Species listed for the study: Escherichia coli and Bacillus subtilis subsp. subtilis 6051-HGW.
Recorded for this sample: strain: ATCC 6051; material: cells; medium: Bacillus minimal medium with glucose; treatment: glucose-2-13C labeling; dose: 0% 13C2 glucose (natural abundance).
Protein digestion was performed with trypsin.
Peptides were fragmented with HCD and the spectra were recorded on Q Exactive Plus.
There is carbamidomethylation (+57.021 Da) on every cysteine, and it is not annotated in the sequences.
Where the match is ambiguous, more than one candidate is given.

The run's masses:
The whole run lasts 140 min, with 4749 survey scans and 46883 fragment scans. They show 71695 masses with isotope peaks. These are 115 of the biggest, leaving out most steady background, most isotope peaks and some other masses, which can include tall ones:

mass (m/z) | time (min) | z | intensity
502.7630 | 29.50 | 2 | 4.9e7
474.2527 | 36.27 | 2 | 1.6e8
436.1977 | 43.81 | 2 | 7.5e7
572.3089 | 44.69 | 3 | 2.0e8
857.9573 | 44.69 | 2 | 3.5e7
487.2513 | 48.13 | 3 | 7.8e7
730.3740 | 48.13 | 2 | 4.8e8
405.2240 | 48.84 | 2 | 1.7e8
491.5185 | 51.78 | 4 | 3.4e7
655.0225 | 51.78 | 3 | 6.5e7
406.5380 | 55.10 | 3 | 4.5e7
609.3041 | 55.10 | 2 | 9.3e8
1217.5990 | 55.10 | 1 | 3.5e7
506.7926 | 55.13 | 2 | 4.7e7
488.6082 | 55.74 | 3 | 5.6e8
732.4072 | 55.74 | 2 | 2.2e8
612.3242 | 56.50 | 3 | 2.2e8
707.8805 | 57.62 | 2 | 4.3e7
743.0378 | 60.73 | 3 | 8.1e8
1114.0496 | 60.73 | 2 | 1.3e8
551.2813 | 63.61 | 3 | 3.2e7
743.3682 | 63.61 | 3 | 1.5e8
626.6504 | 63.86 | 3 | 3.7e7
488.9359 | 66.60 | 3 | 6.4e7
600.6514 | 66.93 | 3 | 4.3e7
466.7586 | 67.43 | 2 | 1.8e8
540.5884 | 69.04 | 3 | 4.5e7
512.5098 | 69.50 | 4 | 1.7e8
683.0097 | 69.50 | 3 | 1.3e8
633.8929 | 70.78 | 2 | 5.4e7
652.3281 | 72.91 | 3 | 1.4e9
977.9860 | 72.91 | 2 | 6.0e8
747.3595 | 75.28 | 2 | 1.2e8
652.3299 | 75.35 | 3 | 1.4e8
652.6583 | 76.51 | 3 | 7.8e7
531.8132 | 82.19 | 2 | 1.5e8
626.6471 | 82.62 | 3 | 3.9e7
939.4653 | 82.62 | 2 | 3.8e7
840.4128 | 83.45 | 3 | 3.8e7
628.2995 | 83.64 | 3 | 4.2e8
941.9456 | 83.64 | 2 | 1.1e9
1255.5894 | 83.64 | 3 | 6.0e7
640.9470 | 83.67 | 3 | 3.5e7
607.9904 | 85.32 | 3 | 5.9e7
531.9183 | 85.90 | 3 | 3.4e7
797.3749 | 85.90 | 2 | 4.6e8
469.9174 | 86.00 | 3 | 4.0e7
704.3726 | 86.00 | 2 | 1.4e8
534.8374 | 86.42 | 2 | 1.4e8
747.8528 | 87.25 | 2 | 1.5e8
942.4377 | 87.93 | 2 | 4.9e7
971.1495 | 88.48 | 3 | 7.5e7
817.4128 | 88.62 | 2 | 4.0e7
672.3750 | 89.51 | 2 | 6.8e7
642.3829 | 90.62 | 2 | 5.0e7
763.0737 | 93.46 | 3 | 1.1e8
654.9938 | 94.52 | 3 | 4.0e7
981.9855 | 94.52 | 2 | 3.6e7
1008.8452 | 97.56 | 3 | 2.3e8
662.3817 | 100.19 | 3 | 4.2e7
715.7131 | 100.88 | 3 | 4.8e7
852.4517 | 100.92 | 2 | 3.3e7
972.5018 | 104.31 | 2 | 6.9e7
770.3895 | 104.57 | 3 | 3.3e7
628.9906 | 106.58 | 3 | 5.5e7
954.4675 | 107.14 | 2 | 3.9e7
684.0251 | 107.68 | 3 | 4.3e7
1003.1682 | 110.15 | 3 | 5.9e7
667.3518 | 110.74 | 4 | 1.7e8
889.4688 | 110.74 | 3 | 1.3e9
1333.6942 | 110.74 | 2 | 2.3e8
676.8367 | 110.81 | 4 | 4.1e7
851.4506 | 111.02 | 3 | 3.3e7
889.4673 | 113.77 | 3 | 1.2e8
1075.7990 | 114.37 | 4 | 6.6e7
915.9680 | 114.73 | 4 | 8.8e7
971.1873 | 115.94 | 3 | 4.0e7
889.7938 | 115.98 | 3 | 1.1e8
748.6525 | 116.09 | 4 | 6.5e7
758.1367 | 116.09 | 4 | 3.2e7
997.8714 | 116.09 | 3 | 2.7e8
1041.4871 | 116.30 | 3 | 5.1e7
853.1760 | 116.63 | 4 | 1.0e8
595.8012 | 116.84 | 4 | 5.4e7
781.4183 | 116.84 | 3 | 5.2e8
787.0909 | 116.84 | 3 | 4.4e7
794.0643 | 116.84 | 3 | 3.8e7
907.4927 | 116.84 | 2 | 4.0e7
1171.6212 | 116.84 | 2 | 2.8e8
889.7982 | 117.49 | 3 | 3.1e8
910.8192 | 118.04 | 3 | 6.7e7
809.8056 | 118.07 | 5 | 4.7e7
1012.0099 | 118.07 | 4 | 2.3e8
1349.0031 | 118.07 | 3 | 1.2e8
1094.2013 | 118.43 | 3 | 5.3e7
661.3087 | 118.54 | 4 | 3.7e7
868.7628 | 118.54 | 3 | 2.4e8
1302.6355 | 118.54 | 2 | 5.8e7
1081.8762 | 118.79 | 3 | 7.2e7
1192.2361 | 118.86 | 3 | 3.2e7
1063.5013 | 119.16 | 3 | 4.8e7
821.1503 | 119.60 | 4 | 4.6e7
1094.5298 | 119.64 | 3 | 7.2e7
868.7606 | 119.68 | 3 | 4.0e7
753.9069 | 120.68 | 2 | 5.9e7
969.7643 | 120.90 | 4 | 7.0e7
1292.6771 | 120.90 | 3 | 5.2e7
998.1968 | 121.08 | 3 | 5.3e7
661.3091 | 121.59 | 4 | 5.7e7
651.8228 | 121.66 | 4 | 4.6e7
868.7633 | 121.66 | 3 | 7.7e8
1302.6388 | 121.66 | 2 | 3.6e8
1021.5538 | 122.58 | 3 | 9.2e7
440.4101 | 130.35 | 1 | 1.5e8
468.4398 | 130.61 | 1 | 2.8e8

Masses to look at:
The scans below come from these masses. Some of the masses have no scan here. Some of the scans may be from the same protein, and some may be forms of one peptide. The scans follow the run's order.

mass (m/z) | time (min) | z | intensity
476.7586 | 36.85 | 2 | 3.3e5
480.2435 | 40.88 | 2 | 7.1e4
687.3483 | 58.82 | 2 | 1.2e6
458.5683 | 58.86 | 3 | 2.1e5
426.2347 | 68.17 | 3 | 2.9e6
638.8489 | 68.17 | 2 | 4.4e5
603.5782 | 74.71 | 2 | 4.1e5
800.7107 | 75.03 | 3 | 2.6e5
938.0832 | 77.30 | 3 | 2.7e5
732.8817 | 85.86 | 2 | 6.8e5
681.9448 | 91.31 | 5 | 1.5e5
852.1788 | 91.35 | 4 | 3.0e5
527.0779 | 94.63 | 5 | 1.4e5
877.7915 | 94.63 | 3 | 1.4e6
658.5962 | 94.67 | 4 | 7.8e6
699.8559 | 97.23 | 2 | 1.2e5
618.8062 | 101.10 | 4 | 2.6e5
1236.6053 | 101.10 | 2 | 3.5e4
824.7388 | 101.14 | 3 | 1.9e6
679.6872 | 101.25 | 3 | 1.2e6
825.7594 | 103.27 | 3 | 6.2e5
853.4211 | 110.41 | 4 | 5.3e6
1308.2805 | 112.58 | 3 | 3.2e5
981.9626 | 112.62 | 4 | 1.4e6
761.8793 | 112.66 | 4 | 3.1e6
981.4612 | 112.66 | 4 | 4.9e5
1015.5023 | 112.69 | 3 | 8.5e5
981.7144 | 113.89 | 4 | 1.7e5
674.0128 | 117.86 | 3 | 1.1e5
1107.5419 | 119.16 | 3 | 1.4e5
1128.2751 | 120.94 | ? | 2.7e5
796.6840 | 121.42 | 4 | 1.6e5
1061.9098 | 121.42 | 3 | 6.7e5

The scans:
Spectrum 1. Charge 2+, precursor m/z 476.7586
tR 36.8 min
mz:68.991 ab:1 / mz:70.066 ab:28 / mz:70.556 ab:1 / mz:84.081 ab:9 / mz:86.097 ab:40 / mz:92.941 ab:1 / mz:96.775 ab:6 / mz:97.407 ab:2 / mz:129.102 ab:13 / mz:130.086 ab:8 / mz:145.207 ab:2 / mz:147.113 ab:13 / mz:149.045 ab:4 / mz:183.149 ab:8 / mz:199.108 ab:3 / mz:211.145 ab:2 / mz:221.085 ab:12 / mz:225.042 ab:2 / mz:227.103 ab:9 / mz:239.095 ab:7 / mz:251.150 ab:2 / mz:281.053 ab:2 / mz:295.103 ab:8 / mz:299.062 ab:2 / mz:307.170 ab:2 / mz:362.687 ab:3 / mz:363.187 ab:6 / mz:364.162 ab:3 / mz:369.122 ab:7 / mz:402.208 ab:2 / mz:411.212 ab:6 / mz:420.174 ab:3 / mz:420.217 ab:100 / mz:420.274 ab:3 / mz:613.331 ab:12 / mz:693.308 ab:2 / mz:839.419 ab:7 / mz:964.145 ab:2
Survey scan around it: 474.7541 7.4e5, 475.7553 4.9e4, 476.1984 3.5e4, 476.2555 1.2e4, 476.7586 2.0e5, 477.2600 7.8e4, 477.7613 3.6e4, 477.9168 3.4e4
Assignment: LPEHLSEK (confidence 0.90)
Assignments:
70.07  P immonium
84.08  K-17 immonium
86.10  L/I immonium
129.10  y1-18
130.09  y1-17
147.11  y1
183.15  a2
199.11  internal PE-28
211.15  b2
227.10  internal PE
251.15  internal HL
307.17  y5^2
362.69  y6-18^2
363.19  y3
364.16  internal PEH
411.21  y7-18^2
420.22  y7^2
613.33  y5
839.42  y7

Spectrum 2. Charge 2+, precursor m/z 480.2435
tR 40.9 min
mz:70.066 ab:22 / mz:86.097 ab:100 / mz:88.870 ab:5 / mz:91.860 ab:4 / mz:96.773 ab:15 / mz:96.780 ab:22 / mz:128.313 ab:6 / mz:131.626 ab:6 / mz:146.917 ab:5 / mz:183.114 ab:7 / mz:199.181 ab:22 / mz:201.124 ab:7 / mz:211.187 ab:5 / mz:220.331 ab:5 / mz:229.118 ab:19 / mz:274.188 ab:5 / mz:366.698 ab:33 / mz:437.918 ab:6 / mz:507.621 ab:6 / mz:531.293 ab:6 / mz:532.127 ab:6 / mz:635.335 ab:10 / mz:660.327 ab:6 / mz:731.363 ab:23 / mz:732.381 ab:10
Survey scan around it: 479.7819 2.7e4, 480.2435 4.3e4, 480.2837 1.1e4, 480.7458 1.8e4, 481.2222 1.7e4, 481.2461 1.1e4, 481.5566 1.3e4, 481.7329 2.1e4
Assignment: IDAEQEVR (confidence 0.99)
Assignments:
86.10  L/I immonium
201.12  a2
229.12  b2
274.19  y2
531.29  y4
660.33  y5
731.36  y6

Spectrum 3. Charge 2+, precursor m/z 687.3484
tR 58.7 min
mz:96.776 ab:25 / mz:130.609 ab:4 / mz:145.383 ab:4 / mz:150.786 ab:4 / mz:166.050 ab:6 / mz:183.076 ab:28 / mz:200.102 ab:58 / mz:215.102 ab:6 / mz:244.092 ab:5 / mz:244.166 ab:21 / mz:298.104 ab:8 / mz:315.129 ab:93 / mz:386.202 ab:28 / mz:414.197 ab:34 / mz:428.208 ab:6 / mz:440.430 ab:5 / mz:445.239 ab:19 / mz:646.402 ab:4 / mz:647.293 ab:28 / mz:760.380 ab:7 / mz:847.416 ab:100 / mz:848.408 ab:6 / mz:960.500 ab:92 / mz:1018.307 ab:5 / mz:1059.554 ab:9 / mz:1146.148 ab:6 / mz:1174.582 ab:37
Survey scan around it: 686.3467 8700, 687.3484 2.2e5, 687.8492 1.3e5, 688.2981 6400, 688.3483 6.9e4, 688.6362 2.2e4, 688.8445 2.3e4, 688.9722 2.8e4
Assignment: AQDVISLSDSNPK (confidence 0.99)
Assignments:
183.08  b2-17
200.10  b2
215.10  internal DV
244.09  internal QD
244.17  y2
298.10  b3-17
315.13  b3
386.20  a4
414.20  b4
428.21  y4-17
445.24  y4
647.29  y6
760.38  y7
847.42  y8
960.50  y9
1059.55  y10
1174.58  y11

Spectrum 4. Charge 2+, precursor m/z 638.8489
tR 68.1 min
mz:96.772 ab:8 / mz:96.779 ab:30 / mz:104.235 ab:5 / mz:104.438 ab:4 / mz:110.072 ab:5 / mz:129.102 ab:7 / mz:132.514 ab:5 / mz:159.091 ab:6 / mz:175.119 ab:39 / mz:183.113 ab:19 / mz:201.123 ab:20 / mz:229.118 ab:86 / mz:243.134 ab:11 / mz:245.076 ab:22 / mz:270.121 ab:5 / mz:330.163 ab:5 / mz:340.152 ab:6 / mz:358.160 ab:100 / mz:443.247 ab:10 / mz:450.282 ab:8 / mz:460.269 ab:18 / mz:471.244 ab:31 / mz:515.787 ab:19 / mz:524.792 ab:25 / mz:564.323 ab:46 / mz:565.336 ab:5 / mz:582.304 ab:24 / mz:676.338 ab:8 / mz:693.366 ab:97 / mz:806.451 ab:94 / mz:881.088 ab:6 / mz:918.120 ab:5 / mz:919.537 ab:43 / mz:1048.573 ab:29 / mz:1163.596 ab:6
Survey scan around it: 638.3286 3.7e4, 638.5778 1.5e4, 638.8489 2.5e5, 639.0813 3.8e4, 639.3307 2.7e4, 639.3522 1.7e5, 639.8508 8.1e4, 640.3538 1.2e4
Assignment: LDELLENFKR (confidence 0.99)
Assignments:
175.12  y1
201.12  a2
229.12  b2
243.13  internal EL
245.08  internal DE
330.16  a3
340.15  b3-18
358.16  b3
443.25  a4
450.28  y3
460.27  y7^2
471.24  b4
515.79  y8-18^2
524.79  y8^2
564.32  y4
582.30  y9^2
676.34  y5-17
693.37  y5
806.45  y6
919.54  y7
1048.57  y8
1163.60  y9

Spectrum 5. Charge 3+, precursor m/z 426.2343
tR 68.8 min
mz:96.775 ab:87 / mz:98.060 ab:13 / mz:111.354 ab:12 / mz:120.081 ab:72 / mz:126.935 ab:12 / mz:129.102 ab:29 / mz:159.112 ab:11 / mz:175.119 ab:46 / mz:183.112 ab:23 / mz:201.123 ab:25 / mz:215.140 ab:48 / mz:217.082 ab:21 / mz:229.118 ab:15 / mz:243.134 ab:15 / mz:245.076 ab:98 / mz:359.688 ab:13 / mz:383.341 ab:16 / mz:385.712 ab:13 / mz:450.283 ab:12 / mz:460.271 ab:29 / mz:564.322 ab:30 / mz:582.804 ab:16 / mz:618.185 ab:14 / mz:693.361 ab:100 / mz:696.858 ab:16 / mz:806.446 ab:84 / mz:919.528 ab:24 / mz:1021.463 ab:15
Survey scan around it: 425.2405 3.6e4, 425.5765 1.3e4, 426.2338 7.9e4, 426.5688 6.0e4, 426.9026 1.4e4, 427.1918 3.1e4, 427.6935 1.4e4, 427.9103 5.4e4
The same neutral mass as scan 4, in a different charge state. The peaks in common include scan 4's b2, y1, y3, y4, y5, y6, y7 and y7^2.
Assignment: LDELLENFKR (confidence 0.99)
Assignments:
120.08  F immonium
175.12  y1
201.12  a2
215.14  internal EL-28
217.08  internal DE-28
229.12  b2
243.13  internal EL
245.08  internal DE
450.28  y3
460.27  y7^2
564.32  y4
693.36  y5
806.45  y6
919.53  y7

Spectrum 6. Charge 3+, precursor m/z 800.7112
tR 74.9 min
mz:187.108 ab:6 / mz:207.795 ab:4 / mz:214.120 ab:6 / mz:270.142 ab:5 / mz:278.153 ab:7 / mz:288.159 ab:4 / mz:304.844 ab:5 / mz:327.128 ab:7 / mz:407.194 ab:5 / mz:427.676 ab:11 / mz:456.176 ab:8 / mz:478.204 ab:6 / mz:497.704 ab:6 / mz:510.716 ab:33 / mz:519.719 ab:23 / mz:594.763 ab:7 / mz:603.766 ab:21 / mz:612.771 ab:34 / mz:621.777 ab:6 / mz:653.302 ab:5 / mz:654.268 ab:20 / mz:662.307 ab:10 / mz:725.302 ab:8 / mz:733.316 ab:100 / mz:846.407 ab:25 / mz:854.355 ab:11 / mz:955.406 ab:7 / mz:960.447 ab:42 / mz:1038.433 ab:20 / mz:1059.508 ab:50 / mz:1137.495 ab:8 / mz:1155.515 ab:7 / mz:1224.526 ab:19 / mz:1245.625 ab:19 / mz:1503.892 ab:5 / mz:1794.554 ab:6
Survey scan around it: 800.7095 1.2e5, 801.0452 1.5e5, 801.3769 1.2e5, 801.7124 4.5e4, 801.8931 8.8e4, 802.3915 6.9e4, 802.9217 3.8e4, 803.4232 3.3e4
Assignment: CAADHVAETTVSVVNLPNDEMK (confidence 0.99)
Assignments:
187.11  internal VS
214.12  internal VN
278.15  y2
288.16  internal TVS
327.13  internal PND
407.19  y3
427.68  b8^2
456.18  internal PNDE
478.20  b9^2
519.72  b10-18^2
612.77  b12-18^2
621.78  b12^2
654.27  b6
662.31  b13-18^2
725.30  b7
733.32  y6
846.41  y7
854.36  b8
955.41  b9
960.45  y8
1038.43  b10-18
1059.51  y9
1137.50  b11-18
1155.52  b11
1224.53  b12-18
1245.63  y11

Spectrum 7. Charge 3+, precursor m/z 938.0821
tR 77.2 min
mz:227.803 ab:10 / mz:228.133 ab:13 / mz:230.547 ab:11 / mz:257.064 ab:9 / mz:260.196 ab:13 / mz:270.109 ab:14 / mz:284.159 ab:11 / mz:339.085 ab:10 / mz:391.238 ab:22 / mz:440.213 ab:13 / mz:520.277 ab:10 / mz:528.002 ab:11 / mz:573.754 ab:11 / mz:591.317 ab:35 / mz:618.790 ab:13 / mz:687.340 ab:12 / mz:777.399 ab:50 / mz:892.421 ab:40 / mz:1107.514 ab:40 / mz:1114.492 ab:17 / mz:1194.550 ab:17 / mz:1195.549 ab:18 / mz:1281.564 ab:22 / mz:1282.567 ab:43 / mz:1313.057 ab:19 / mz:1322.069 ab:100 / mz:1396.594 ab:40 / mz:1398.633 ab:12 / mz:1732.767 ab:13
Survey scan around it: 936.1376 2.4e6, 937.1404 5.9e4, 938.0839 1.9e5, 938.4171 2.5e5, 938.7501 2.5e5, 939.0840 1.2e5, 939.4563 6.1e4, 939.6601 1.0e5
Assignment: AVGTEQTGEHAATYDSSSQDWAEMLK (confidence 0.90)
Assignments:
228.13  b3
260.20  y2
391.24  y3
440.21  b5-18
520.28  y4
591.32  y5
618.79  b13-17^2
687.34  b7
777.40  y6
892.42  y7
1107.51  y9
1194.55  y10
1195.55  y10+i
1281.56  y11
1313.06  y24-17^2
1396.59  y12
1398.63  b14-18

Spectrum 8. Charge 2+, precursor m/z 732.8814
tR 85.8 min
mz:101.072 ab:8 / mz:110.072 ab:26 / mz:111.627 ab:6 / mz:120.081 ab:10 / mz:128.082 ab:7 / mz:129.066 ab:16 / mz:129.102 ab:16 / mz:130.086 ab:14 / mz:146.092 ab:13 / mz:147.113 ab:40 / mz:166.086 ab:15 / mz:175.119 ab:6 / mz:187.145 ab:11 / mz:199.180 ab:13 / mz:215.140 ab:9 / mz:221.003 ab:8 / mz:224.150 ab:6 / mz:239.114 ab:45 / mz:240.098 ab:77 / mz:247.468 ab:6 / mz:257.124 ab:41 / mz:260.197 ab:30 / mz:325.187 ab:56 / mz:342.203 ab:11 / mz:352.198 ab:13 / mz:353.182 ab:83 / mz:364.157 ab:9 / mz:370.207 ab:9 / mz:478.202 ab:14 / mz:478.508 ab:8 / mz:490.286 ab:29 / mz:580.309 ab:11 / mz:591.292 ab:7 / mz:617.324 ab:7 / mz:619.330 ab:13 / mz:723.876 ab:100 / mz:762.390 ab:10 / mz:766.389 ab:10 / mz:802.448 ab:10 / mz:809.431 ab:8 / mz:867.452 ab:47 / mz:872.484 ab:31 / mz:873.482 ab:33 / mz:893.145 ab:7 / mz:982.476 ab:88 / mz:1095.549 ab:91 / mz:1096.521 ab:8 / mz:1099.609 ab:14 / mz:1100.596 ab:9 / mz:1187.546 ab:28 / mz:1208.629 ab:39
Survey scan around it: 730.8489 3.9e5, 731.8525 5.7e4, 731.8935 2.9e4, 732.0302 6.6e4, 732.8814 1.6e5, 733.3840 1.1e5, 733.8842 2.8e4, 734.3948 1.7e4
Assignment: QQILDTFETEIK (confidence 0.99)
Assignments:
101.07  a1
120.08  F immonium
129.10  y1-18
130.09  y1-17
147.11  y1
239.11  b2-18
240.10  b2-17
257.12  b2
260.20  y2
342.20  internal ILD
352.20  b3-18
353.18  b3-17
370.21  b3
490.29  y4
580.31  b5-18
619.33  y5
723.88  precursor-18^2
766.39  y6
867.45  y7
982.48  y8
1095.55  y9
1187.55  b10-18
1208.63  y10

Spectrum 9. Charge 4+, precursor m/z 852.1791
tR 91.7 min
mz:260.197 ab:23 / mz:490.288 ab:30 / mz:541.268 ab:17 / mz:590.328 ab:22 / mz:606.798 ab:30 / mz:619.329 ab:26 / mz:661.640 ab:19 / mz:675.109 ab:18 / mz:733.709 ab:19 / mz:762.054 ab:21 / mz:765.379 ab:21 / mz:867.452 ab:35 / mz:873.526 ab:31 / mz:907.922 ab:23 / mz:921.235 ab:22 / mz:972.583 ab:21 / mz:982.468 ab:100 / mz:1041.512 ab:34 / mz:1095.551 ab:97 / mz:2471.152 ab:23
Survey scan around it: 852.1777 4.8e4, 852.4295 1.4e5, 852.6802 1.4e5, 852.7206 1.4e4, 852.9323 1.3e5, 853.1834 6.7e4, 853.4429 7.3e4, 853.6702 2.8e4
Against scan 8, the neutral mass is about 1940.94 Da heavier. Shared peaks include that scan's y2, y4, y5, y7, y8 and y9.
Assignment: LPEHLSEKYDLTEEEKQQILDTFETEIK (confidence 0.90)
Assignments:
260.20  y2
490.29  y4
590.33  b5
606.80  b10^2
619.33  y5
867.45  y7
982.47  y8
1095.55  y9

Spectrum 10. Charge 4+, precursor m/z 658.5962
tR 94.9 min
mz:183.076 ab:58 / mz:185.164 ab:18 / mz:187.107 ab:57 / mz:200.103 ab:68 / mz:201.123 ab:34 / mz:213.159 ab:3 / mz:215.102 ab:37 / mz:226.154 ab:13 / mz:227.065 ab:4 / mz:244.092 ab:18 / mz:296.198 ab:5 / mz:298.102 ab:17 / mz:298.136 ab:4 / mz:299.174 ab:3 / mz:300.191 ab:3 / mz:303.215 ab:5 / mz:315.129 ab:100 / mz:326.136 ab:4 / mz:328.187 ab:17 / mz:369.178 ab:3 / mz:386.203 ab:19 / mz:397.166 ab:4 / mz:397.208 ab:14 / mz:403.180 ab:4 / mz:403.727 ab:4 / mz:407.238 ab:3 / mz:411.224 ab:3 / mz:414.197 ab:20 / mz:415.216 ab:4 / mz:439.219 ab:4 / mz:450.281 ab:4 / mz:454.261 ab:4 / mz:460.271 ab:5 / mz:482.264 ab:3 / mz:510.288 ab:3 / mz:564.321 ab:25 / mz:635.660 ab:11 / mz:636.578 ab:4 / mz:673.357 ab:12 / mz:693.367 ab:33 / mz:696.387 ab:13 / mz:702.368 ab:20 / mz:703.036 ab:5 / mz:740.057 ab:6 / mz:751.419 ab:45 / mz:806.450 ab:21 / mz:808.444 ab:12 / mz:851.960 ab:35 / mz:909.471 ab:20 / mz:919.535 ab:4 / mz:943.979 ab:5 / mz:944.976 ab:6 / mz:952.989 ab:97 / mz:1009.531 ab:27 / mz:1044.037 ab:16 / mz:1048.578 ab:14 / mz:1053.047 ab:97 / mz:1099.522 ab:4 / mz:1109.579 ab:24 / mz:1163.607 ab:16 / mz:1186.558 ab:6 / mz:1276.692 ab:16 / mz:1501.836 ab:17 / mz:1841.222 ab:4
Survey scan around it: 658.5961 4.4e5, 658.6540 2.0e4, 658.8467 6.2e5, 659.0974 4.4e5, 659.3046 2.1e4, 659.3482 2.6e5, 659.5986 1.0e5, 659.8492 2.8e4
Relative to scan 3, the neutral mass is about 1257.67 Da heavier. Shared peaks include that scan's b2, b3 and b4. Shifted by that mass: that scan's y2 to 1501.84 (y12 here).
Assignment: AQDVISLSDSNPKLDELLENFKR (confidence 0.99)
Assignments:
183.08  b2-17
185.16  internal VI-28
187.11  internal DV-28
200.10  b2
201.12  internal IS
213.16  internal VI
215.10  internal DV
226.15  internal PK
244.09  internal QD
298.10  b3-17
300.19  internal VIS
303.22  y2
315.13  b3
328.19  internal DVI
386.20  a4
403.18  internal SLSD
403.73  y6^2
414.20  b4
415.22  internal DVIS
450.28  y3
460.27  y7^2
564.32  y4
635.66  y16^3
673.36  y17^3
693.37  y5
702.37  y18^3
740.06  y19^3
751.42  y12^2
806.45  y6
808.44  y13^2
851.96  y14^2
909.47  y15^2
919.54  y7
943.98  y16-18^2
952.99  y16^2
1009.53  y17^2
1044.04  y18-18^2
1048.58  y8
1053.05  y18^2
1109.58  y19^2
1163.61  y9
1276.69  y10
1501.84  y12

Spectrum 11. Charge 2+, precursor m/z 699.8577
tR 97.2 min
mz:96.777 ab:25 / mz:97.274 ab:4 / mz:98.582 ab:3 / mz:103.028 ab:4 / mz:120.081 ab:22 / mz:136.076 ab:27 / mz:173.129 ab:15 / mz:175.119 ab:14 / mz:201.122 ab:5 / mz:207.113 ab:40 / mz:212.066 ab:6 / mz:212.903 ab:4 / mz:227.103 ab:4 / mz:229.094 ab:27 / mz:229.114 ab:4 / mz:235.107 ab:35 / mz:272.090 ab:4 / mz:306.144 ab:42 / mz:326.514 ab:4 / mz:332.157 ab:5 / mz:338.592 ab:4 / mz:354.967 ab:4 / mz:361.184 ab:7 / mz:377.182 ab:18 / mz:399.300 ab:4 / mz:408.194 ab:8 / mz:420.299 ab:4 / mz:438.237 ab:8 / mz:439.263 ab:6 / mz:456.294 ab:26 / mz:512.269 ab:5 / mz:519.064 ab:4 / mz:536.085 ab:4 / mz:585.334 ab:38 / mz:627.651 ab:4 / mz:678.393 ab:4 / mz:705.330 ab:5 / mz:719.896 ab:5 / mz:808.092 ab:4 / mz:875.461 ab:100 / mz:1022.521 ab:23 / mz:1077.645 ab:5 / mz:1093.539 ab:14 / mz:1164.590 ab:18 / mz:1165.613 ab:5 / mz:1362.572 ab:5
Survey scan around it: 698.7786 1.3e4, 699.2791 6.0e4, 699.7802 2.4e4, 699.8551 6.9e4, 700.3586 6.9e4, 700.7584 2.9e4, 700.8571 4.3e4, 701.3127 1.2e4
Assignment: AYAAFPEFDLVR (confidence 0.90)
Assignments:
120.08  F immonium
136.08  Y immonium
175.12  y1
207.11  a2
227.10  internal PE
235.11  b2
306.14  b3
377.18  b4
438.24  y7^2
875.46  y7
1022.52  y8

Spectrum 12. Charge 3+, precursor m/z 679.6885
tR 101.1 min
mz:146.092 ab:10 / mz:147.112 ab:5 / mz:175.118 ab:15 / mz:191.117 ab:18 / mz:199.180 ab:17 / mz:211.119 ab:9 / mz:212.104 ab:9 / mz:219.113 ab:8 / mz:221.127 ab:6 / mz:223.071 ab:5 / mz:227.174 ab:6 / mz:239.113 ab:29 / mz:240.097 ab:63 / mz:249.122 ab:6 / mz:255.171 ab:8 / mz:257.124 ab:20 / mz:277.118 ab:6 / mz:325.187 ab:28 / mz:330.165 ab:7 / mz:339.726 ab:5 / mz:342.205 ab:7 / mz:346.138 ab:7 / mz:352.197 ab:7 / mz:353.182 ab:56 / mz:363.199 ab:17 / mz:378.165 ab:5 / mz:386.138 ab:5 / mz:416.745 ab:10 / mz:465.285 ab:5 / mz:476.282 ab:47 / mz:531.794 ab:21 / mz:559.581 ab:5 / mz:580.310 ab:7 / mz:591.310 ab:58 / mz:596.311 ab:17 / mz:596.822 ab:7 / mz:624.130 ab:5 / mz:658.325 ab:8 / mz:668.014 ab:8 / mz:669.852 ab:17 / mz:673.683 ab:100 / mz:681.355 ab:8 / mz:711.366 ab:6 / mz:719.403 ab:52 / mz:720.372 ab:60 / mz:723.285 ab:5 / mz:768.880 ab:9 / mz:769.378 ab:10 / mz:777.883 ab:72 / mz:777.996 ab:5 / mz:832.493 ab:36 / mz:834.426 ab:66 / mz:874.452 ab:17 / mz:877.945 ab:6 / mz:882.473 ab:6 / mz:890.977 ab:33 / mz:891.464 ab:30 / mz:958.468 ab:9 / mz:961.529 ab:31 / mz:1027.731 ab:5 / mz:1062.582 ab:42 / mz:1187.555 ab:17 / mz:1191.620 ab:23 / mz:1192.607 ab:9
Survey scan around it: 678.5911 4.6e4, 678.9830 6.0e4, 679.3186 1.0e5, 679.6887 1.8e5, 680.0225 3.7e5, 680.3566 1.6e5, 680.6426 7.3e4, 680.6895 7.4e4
Compared with scan 8, this peptide measures about 572.30 Da heavier. Shared peaks include that scan's b2. Moved by the same mass: scan 8's y1 to 719.40 (y6 here), y2 to 832.49 (y7 here), y4 to 1062.58 (y9 here), y5 to 1191.62 (y10 here).
Assignment: QQILDTFETEIKDISTR (confidence 0.99)
Assignments:
175.12  y1
199.18  internal IL-28
221.13  internal TF-28
227.17  internal IL
239.11  b2-18
240.10  b2-17
249.12  internal TF
257.12  b2
277.12  internal FE
330.17  internal LDT
342.21  internal ILD
352.20  b3-18
353.18  b3-17
363.20  y3
378.17  internal TFE
416.75  y7^2
465.29  b4-18
476.28  y4
531.79  y9^2
580.31  b5-18
591.31  y5
596.31  y10^2
669.85  y11^2
673.68  precursor-18^3
681.36  b6-18
711.37  y12-18^2
719.40  y6
720.37  y12^2
768.88  y13-18^2
769.38  y13-17^2
777.88  y13^2
832.49  y7
834.43  y14^2
890.98  y15^2
961.53  y8
1062.58  y9
1187.56  b10-18
1191.62  y10

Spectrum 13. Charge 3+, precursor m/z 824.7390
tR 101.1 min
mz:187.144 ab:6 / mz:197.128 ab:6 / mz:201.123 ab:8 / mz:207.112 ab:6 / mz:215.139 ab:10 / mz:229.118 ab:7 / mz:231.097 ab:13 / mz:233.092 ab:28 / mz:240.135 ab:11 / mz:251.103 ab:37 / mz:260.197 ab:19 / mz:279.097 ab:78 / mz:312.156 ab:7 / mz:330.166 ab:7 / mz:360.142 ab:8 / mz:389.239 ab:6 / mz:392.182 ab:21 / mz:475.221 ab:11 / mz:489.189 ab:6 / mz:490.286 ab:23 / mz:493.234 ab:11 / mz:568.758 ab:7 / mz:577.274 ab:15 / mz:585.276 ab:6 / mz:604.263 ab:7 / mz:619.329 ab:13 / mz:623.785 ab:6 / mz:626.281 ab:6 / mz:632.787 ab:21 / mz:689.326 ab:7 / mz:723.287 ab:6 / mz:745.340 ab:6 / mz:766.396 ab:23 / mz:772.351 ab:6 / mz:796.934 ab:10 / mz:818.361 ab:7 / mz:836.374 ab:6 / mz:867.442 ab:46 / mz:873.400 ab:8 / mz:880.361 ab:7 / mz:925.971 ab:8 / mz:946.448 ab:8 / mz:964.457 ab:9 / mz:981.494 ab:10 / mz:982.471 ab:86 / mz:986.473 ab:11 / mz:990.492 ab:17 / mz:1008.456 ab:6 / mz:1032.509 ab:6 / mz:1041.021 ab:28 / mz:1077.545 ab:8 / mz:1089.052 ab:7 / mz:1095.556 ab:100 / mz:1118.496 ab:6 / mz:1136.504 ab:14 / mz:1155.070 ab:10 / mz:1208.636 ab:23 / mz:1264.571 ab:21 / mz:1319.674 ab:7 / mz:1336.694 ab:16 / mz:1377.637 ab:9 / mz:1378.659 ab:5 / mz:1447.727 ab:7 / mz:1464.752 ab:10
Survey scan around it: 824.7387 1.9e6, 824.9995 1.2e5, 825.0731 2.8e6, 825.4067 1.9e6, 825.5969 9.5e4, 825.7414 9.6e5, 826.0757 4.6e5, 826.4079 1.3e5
Compared with scan 9, the neutral mass is about 933.49 Da lighter. Recurring here: that scan's y2, y4, y5, y7, y8 and y9.
Assignment: YDLTEEEKQQILDTFETEIK (confidence 0.99)
Assignments:
187.14  internal LT-28
197.13  internal LT-18
201.12  internal DL-28
215.14  internal LT
229.12  internal DL
231.10  internal TE
251.10  a2
260.20  y2
279.10  b2
312.16  internal DLT-18
330.17  internal DLT
360.14  internal TEE
389.24  y3
392.18  b3
475.22  b4-18
490.29  y4
493.23  b4
568.76  b9^2
604.26  b5-18
619.33  y5
623.79  b10-18^2
632.79  b10^2
689.33  b11^2
766.40  y6
796.93  y13^2
867.44  y7
880.36  b7
925.97  y15^2
964.46  y8-18
981.49  y16-18^2
982.47  y8
990.49  y16^2
1008.46  b8
1032.51  y17-17^2
1041.02  y17^2
1077.55  y9-18
1089.05  y18-17^2
1095.56  y9
1118.50  b9-18
1136.50  b9
1155.07  y19^2
1208.64  y10
1264.57  b10
1319.67  y11-17
1336.69  y11
1377.64  b11
1447.73  y12-17
1464.75  y12

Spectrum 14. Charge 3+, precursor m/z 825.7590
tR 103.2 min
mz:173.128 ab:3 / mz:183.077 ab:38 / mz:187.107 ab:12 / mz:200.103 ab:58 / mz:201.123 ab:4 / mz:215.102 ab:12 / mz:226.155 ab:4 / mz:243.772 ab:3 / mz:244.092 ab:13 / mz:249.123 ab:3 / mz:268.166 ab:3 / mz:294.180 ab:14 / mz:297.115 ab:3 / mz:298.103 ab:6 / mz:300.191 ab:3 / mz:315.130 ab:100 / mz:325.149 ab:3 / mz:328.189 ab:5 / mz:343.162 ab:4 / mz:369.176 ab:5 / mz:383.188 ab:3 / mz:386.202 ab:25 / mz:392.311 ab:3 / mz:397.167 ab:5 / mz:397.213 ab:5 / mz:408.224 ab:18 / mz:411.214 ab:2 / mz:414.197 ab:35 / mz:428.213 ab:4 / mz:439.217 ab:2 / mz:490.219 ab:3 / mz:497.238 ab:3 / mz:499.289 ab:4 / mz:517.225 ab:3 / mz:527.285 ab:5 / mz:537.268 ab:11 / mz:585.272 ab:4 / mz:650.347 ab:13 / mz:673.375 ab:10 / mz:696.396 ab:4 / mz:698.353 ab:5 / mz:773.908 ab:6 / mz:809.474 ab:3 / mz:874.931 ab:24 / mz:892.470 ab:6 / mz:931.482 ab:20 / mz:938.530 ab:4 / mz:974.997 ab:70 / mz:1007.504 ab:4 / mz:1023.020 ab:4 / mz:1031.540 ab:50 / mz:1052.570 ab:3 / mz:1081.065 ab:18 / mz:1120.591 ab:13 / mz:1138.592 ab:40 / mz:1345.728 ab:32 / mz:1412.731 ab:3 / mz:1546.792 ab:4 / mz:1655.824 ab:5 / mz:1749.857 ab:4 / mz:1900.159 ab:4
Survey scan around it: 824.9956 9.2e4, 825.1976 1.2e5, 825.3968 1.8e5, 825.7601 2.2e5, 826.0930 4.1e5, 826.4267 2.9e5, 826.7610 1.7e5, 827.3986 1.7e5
Compared with scan 10, the neutral mass is about 156.10 Da lighter. The peaks in common include scan 10's b2, b3 and b4. Moved by the same mass: scan 10's y3 to 294.18 (y2 here), y4 to 408.22 (y3 here), y5 to 537.27 (y4 here), y6 to 650.35 (y5 here), y8 to 892.47 (y7 here).
Assignment: AQDVISLSDSNPKLDELLENFK (confidence 0.99)
Assignments:
173.13  internal IS-28
183.08  b2-17
187.11  internal DV-28
200.10  b2
201.12  internal IS
215.10  internal DV
226.16  internal PK
244.09  internal QD
294.18  y2
297.12  b3-18
298.10  b3-17
300.19  internal VIS
315.13  b3
328.19  internal DVI
343.16  internal QDV
386.20  a4
397.17  b4-17
408.22  y3
414.20  b4
499.29  a5
527.29  b5
537.27  y4
650.35  y5
673.38  y11^2
696.40  internal PKLDEL
773.91  y13^2
874.93  y15^2
892.47  y7
931.48  y16^2
975.00  y17^2
1007.50  y8
1023.02  y18-17^2
1031.54  y18^2
1081.07  y19^2
1120.59  y9
1138.59  y20^2
1345.73  y11
1546.79  y13

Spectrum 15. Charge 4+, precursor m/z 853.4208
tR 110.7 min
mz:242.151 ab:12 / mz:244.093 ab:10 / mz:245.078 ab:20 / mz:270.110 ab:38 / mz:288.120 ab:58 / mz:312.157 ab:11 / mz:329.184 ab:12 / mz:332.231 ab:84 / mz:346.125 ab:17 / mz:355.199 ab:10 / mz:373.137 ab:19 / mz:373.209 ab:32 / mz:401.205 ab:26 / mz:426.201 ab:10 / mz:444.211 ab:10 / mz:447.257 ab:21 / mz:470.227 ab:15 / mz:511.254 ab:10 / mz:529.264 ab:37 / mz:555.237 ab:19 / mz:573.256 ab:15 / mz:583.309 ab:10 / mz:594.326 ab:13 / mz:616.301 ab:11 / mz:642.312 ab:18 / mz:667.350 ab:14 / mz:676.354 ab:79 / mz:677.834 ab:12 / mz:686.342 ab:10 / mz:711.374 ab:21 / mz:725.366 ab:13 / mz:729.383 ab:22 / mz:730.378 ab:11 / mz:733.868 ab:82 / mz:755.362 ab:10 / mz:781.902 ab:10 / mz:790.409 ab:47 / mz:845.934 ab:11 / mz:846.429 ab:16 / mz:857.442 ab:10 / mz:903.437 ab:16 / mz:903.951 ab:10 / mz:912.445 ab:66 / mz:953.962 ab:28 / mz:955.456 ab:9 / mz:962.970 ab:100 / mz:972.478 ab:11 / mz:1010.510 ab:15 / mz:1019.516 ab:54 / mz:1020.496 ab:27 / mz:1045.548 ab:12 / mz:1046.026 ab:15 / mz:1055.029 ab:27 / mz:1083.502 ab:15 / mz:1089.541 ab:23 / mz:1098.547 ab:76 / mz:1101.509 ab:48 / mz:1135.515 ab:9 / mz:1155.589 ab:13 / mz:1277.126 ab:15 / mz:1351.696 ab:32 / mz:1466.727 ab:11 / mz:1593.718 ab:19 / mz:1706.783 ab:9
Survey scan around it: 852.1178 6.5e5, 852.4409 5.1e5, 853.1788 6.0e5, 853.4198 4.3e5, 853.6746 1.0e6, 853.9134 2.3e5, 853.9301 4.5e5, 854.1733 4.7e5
Assignment: no confident match

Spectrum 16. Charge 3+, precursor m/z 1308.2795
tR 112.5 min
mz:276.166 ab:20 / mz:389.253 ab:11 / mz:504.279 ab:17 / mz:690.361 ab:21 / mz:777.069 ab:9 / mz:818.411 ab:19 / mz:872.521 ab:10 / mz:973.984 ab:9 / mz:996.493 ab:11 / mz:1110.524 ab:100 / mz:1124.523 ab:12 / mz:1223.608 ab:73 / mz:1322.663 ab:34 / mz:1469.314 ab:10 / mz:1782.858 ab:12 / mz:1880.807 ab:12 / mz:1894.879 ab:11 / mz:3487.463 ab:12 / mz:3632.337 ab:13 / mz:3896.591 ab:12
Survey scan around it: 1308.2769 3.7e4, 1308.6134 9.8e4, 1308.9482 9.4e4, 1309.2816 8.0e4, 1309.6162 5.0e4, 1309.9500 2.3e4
Assignment: IHDEANTTIENQEEVASFLDSQEVIYEQWDITR (confidence 0.90)
Assignments:
276.17  y2
389.25  y3
504.28  y4
690.36  y5
818.41  y6
1110.52  y8
1124.52  b10
1223.61  y9
1322.66  y10

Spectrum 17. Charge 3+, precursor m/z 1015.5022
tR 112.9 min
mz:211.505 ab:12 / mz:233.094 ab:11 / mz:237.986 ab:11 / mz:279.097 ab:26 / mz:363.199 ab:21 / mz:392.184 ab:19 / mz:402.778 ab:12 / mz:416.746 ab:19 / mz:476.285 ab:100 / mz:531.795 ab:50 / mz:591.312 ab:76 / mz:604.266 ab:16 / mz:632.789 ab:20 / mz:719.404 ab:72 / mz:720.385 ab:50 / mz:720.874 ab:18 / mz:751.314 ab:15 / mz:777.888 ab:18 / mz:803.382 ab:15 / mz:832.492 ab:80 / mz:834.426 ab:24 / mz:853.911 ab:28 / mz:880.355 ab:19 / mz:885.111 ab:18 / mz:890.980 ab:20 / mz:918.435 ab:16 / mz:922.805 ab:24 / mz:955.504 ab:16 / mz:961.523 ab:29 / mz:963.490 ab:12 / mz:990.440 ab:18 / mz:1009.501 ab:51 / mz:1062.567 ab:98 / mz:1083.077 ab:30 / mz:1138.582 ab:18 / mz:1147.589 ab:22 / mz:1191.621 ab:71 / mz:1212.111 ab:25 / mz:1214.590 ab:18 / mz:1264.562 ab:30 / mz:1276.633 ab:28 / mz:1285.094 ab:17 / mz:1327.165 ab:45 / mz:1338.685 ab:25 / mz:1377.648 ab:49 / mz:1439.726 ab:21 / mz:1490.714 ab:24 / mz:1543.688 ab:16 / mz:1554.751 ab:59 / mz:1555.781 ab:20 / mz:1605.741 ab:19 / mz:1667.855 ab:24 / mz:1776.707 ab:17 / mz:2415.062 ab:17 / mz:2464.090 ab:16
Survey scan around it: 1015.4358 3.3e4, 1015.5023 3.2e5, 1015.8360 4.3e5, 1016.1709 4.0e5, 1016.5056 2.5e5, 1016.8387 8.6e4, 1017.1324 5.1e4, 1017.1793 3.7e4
Relative to scan 13, the neutral mass is about 572.29 Da heavier. Recurring here: scan 13's b2, b3, b7, b10, b10^2 and b11. Moved by the same mass: scan 13's y2 to 832.49 (y7 here), y3 to 961.52 (y8 here), y4 to 1062.57 (y9 here), y5 to 1191.62 (y10 here), y6 to 1338.69 (y11 here).
Assignment: YDLTEEEKQQILDTFETEIKDISTR (confidence 0.99)
Assignments:
279.10  b2
363.20  y3
392.18  b3
416.75  y7^2
476.29  y4
531.80  y9^2
591.31  y5
604.27  b5-18
632.79  b10^2
719.40  y6
720.39  y12^2
751.31  b6
777.89  y13^2
803.38  b13^2
832.49  y7
834.43  y14^2
853.91  b14^2
880.36  b7
885.11  y22^3
890.98  y15^2
918.44  b15-18^2
922.81  y23^3
961.52  y8
990.44  b8-18
1009.50  precursor-18^3
1062.57  y9
1083.08  y18^2
1138.58  y19-18^2
1147.59  y19^2
1191.62  y10
1212.11  y20^2
1264.56  b10
1276.63  y21^2
1285.09  b21^2
1327.17  y22^2
1338.69  y11
1377.65  b11
1439.73  y12
1490.71  b12
1554.75  y13
1605.74  b13
1667.86  y14

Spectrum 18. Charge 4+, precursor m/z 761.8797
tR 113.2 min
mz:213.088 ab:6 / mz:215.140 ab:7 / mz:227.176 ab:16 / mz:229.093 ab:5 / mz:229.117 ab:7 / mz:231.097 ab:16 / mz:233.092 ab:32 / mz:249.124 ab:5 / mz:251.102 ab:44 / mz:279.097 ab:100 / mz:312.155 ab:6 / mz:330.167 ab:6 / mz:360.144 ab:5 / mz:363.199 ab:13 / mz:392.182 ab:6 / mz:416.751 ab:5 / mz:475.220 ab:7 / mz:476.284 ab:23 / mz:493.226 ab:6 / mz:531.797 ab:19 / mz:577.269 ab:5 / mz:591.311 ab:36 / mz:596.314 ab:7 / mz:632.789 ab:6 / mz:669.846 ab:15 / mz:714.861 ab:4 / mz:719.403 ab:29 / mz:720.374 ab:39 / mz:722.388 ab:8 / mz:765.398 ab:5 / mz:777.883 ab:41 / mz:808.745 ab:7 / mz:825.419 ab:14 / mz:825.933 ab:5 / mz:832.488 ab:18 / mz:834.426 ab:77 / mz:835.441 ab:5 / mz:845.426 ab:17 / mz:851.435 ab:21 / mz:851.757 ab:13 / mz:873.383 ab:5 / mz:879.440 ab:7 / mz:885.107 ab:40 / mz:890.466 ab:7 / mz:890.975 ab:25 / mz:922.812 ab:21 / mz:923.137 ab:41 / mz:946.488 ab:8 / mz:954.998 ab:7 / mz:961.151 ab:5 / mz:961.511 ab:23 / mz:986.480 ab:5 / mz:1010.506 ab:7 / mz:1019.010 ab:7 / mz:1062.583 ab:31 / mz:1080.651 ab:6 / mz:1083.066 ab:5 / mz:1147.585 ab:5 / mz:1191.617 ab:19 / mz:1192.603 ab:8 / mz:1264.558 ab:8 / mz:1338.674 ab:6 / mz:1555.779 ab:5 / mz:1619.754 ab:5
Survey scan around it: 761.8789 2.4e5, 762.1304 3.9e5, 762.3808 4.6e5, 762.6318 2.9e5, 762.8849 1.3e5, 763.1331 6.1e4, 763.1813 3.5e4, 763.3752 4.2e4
Same neutral mass as scan 17, at another charge and at about the same time. Shared peaks include that scan's y12^2, y13^2, y14^2, y15^2, y18^2, y19^2, y22^3 and y23^3.
Assignment: YDLTEEEKQQILDTFETEIKDISTR (confidence 0.99)
Assignments:
213.09  internal TE-18
215.14  internal LT
227.18  internal IL
229.12  internal DL
231.10  internal TE
249.12  internal TF
251.10  a2
279.10  b2
312.16  internal DLT-18
330.17  internal DLT
363.20  y3
392.18  b3
416.75  y7^2
475.22  b4-18
476.28  y4
493.23  b4
531.80  y9^2
591.31  y5
596.31  y10^2
632.79  b10^2
669.85  y11^2
719.40  y6
720.37  y12^2
722.39  y18^3
765.40  y19^3
777.88  y13^2
825.42  y14-18^2
832.49  y7
834.43  y14^2
851.44  y21^3
885.11  y22^3
890.98  y15^2
922.81  y23^3
946.49  y16-17^2
955.00  y16^2
961.15  y24^3
1010.51  y17-17^2
1019.01  y17^2
1062.58  y9
1083.07  y18^2
1147.59  y19^2
1191.62  y10
1264.56  b10
1338.67  y11

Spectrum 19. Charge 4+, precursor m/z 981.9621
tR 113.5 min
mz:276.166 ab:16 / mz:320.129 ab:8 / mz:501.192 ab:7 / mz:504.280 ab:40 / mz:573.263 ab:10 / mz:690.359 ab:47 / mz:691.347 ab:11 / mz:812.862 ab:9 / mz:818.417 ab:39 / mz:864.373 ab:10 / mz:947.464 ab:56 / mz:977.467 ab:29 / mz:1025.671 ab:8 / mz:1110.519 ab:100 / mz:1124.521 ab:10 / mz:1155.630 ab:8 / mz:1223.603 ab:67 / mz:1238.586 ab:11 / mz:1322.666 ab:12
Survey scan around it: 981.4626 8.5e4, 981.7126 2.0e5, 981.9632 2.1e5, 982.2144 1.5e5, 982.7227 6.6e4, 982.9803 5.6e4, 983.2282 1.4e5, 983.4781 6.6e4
Assignment: IHDEANTTIENQEEVASFLDSQEVIYEQWDITR isolated at M+2 (confidence 0.85)
Assignments:
276.17  y2
501.19  internal ENQE
504.28  y4
690.36  y5
812.86  b14^2
818.42  y6
864.37  b8-18
947.46  y7
977.47  b9-18
1110.52  y8
1124.52  b10
1223.60  y9
1238.59  b11
1322.67  y10

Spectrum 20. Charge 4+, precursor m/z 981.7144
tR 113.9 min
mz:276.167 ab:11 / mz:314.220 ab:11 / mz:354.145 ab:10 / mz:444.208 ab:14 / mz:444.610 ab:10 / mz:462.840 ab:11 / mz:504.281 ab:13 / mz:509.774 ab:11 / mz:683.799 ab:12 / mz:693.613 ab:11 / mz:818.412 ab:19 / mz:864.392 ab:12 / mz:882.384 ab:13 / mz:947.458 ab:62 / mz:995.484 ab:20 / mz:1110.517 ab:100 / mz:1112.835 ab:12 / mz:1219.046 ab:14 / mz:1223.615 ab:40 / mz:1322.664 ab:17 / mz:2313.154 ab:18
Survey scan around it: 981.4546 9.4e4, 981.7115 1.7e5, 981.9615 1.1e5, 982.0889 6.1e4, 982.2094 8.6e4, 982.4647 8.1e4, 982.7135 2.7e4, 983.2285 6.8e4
Assignment: IHDEANTTIENQEEVASFLDSQEVIYEQWDITR isolated at M+1 (confidence 0.85)
Assignments:
276.17  y2
444.21  internal LDSQ
504.28  y4
818.41  y6
864.39  b8-18
882.38  b8
947.46  y7
995.48  b9
1110.52  y8
1223.62  y9
1322.66  y10

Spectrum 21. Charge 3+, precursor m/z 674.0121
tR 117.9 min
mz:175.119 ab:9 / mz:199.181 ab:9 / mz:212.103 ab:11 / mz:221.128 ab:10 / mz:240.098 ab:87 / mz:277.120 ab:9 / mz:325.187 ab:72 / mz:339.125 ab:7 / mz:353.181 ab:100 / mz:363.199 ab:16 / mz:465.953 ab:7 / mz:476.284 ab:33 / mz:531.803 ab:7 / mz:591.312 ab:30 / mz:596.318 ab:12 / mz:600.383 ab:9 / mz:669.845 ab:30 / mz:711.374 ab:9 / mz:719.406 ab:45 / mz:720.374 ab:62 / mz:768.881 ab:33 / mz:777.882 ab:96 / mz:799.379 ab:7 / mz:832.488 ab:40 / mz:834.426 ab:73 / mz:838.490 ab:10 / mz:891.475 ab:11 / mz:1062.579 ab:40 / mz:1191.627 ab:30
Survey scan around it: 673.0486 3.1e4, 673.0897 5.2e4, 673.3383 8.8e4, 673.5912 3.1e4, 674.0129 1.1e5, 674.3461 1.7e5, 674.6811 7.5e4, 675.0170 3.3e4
Relative to scan 12, this peptide measures about 17.03 Da lighter. Shared peaks include that scan's y7, y9, y10, y10^2, y11^2, y12^2, y13^2 and y14^2. Moved by the same mass: that scan's b2 to 240.10.
Assignment: [-17.0265]-QQILDTFETEIKDISTR (confidence 0.99)
Assignments:
175.12  y1
212.10  a2
240.10  b2
277.12  internal FE
325.19  a3
353.18  b3
363.20  y3
476.28  y4
591.31  y5
596.32  y10^2
669.85  y11^2
711.37  y12-18^2
719.41  y6
720.37  y12^2
768.88  y13-18^2
777.88  y13^2
832.49  y7
834.43  y14^2
1062.58  y9
1191.63  y10

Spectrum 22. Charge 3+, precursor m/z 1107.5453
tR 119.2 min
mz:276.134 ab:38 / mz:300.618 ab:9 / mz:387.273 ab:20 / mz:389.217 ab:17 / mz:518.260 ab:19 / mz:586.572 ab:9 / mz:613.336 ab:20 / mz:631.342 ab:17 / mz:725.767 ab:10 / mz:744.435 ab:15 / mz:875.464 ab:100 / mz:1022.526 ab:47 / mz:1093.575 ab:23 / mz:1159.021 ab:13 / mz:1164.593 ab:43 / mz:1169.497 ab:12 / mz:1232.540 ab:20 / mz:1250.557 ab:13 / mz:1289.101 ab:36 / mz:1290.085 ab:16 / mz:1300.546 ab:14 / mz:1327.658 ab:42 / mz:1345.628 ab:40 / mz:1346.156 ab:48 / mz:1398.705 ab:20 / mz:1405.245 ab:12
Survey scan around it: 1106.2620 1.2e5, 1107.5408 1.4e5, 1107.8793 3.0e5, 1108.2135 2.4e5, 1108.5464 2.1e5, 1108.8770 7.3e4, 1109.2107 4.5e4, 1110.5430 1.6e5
Assignment: EIFQLLLFCQDEEEKAYAAFPEFDLVR (confidence 0.90)
Assignments:
276.13  internal FQ
387.27  y3
389.22  internal IFQ
518.26  b4
613.34  b5-18
631.34  b5
744.44  b6
875.46  y7
1022.53  y8
1093.58  y9
1159.02  y19^2
1164.59  b9
1232.54  y20^2
1289.10  y21^2
1327.66  y11
1345.63  y22^2
1398.71  y12

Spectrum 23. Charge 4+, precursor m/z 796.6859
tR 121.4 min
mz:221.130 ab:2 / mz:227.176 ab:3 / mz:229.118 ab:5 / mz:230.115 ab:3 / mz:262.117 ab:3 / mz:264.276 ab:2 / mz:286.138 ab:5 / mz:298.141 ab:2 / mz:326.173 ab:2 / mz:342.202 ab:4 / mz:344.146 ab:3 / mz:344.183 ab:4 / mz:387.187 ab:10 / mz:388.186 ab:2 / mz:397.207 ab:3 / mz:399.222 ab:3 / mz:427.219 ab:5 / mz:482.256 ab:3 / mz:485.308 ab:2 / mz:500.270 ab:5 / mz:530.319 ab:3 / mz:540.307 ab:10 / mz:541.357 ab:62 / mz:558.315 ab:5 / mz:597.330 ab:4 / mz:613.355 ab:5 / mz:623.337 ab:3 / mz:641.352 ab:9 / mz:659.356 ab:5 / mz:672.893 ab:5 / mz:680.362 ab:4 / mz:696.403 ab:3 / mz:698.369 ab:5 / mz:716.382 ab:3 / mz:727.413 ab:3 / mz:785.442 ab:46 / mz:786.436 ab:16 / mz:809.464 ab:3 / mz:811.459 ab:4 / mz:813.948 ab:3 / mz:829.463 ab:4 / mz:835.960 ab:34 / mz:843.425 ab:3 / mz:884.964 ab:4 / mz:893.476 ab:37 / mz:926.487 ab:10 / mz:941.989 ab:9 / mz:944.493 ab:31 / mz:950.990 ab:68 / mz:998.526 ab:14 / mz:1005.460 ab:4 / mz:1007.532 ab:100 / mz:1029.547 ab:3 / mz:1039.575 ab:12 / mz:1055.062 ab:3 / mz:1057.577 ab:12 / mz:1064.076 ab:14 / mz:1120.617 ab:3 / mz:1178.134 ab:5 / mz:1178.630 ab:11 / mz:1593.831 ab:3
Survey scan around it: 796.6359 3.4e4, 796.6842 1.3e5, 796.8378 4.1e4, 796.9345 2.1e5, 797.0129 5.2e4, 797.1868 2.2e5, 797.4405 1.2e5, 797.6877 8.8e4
Assignment: TLETLTGIDLIIDDTPEAVILSGFDPIRR (confidence 0.90)
Assignments:
227.18  internal LI
229.12  internal ID
286.14  internal GID
298.14  internal PEA
326.17  b3-18
342.20  internal IDL
344.15  internal IDD
344.18  b3
387.19  internal TGID
397.21  internal PEAV
399.22  internal GIDL
427.22  b4-18
530.32  a5
540.31  b5-18
541.36  y4
558.32  b5
641.35  b6-18
659.36  b6
698.37  b7-18
716.38  b7
785.44  y14^2
811.46  b8-18
829.46  b8
835.96  y15^2
884.96  y16-17^2
893.48  y16^2
926.49  b9-18
941.99  y17-18^2
944.49  b9
950.99  y17^2
998.53  y18-18^2
1007.53  y18^2
1039.58  b10-18
1055.06  y19-18^2
1057.58  b10
1064.08  y19^2
1120.62  y20^2
1178.13  y21^2
1178.63  y21^2+i

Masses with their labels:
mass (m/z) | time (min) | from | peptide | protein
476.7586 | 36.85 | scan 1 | LPEHLSEK | mtnD
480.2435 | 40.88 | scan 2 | IDAEQEVR | rny
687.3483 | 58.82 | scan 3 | AQDVISLSDSNPK | mtnD
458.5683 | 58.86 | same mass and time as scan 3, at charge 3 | AQDVISLSDSNPK | mtnD
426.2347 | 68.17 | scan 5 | LDELLENFKR | mtnD
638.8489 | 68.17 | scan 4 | LDELLENFKR | mtnD
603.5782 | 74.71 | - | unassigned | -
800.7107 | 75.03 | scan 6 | CAADHVAETTVSVVNLPNDEMK | rny
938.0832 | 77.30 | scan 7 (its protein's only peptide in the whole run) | AVGTEQTGEHAATYDSSSQDWAEMLK | yrrS (rests on one peptide)
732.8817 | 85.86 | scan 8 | QQILDTFETEIK | mtnD
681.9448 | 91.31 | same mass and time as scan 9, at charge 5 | LPEHLSEKYDLTEEEKQQILDTFETEIK | mtnD
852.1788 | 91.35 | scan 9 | LPEHLSEKYDLTEEEKQQILDTFETEIK | mtnD
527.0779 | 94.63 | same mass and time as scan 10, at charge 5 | AQDVISLSDSNPKLDELLENFKR | mtnD
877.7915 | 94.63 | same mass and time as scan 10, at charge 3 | AQDVISLSDSNPKLDELLENFKR | mtnD
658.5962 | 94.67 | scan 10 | AQDVISLSDSNPKLDELLENFKR | mtnD
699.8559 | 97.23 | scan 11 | AYAAFPEFDLVR | ykrA
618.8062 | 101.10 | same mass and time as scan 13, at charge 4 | YDLTEEEKQQILDTFETEIK | mtnD
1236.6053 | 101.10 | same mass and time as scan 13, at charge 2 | YDLTEEEKQQILDTFETEIK | mtnD
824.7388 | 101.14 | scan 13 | YDLTEEEKQQILDTFETEIK | mtnD
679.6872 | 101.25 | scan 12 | QQILDTFETEIKDISTR | mtnD
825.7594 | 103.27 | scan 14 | AQDVISLSDSNPKLDELLENFK | mtnD
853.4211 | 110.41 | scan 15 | unassigned | -
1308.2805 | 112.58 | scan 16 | IHDEANTTIENQEEVASFLDSQEVIYEQWDITR | mtnD
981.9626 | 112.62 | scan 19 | IHDEANTTIENQEEVASFLDSQEVIYEQWDITR isolated at M+2 | mtnD
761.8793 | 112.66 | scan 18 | YDLTEEEKQQILDTFETEIKDISTR | mtnD
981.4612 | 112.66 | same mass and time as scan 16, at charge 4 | IHDEANTTIENQEEVASFLDSQEVIYEQWDITR | mtnD
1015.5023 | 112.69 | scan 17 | YDLTEEEKQQILDTFETEIKDISTR | mtnD
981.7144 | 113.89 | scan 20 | IHDEANTTIENQEEVASFLDSQEVIYEQWDITR isolated at M+1 | mtnD
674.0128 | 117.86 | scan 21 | [-17.0265]-QQILDTFETEIKDISTR | mtnD
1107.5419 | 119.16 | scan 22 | EIFQLLLFCQDEEEKAYAAFPEFDLVR | ykrA
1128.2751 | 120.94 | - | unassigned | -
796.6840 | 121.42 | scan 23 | TLETLTGIDLIIDDTPEAVILSGFDPIRR | rny
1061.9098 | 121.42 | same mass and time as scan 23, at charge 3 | TLETLTGIDLIIDDTPEAVILSGFDPIRR | rny

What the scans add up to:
- Scans 1, 3, 4, 5, 8, 9, 10, 12, 13, 14, 16, 17, 18, 19, 20 and 21: 11 peptides of Acireductone dioxygenase (mtnD, O31669). These scans cover residues 6-71 and 76-98 of its 178 residues.
- Scans 2, 6 and 23: 3 peptides of Ribonuclease Y (rny, O31774). These scans cover residues 71-78, 201-222 and 235-263 of its 520 residues.
- Scans 11 and 22: 2 peptides of Putative phosphatase YkrA (ykrA, Q45494). These scans cover residues 142-168 of its 257 residues.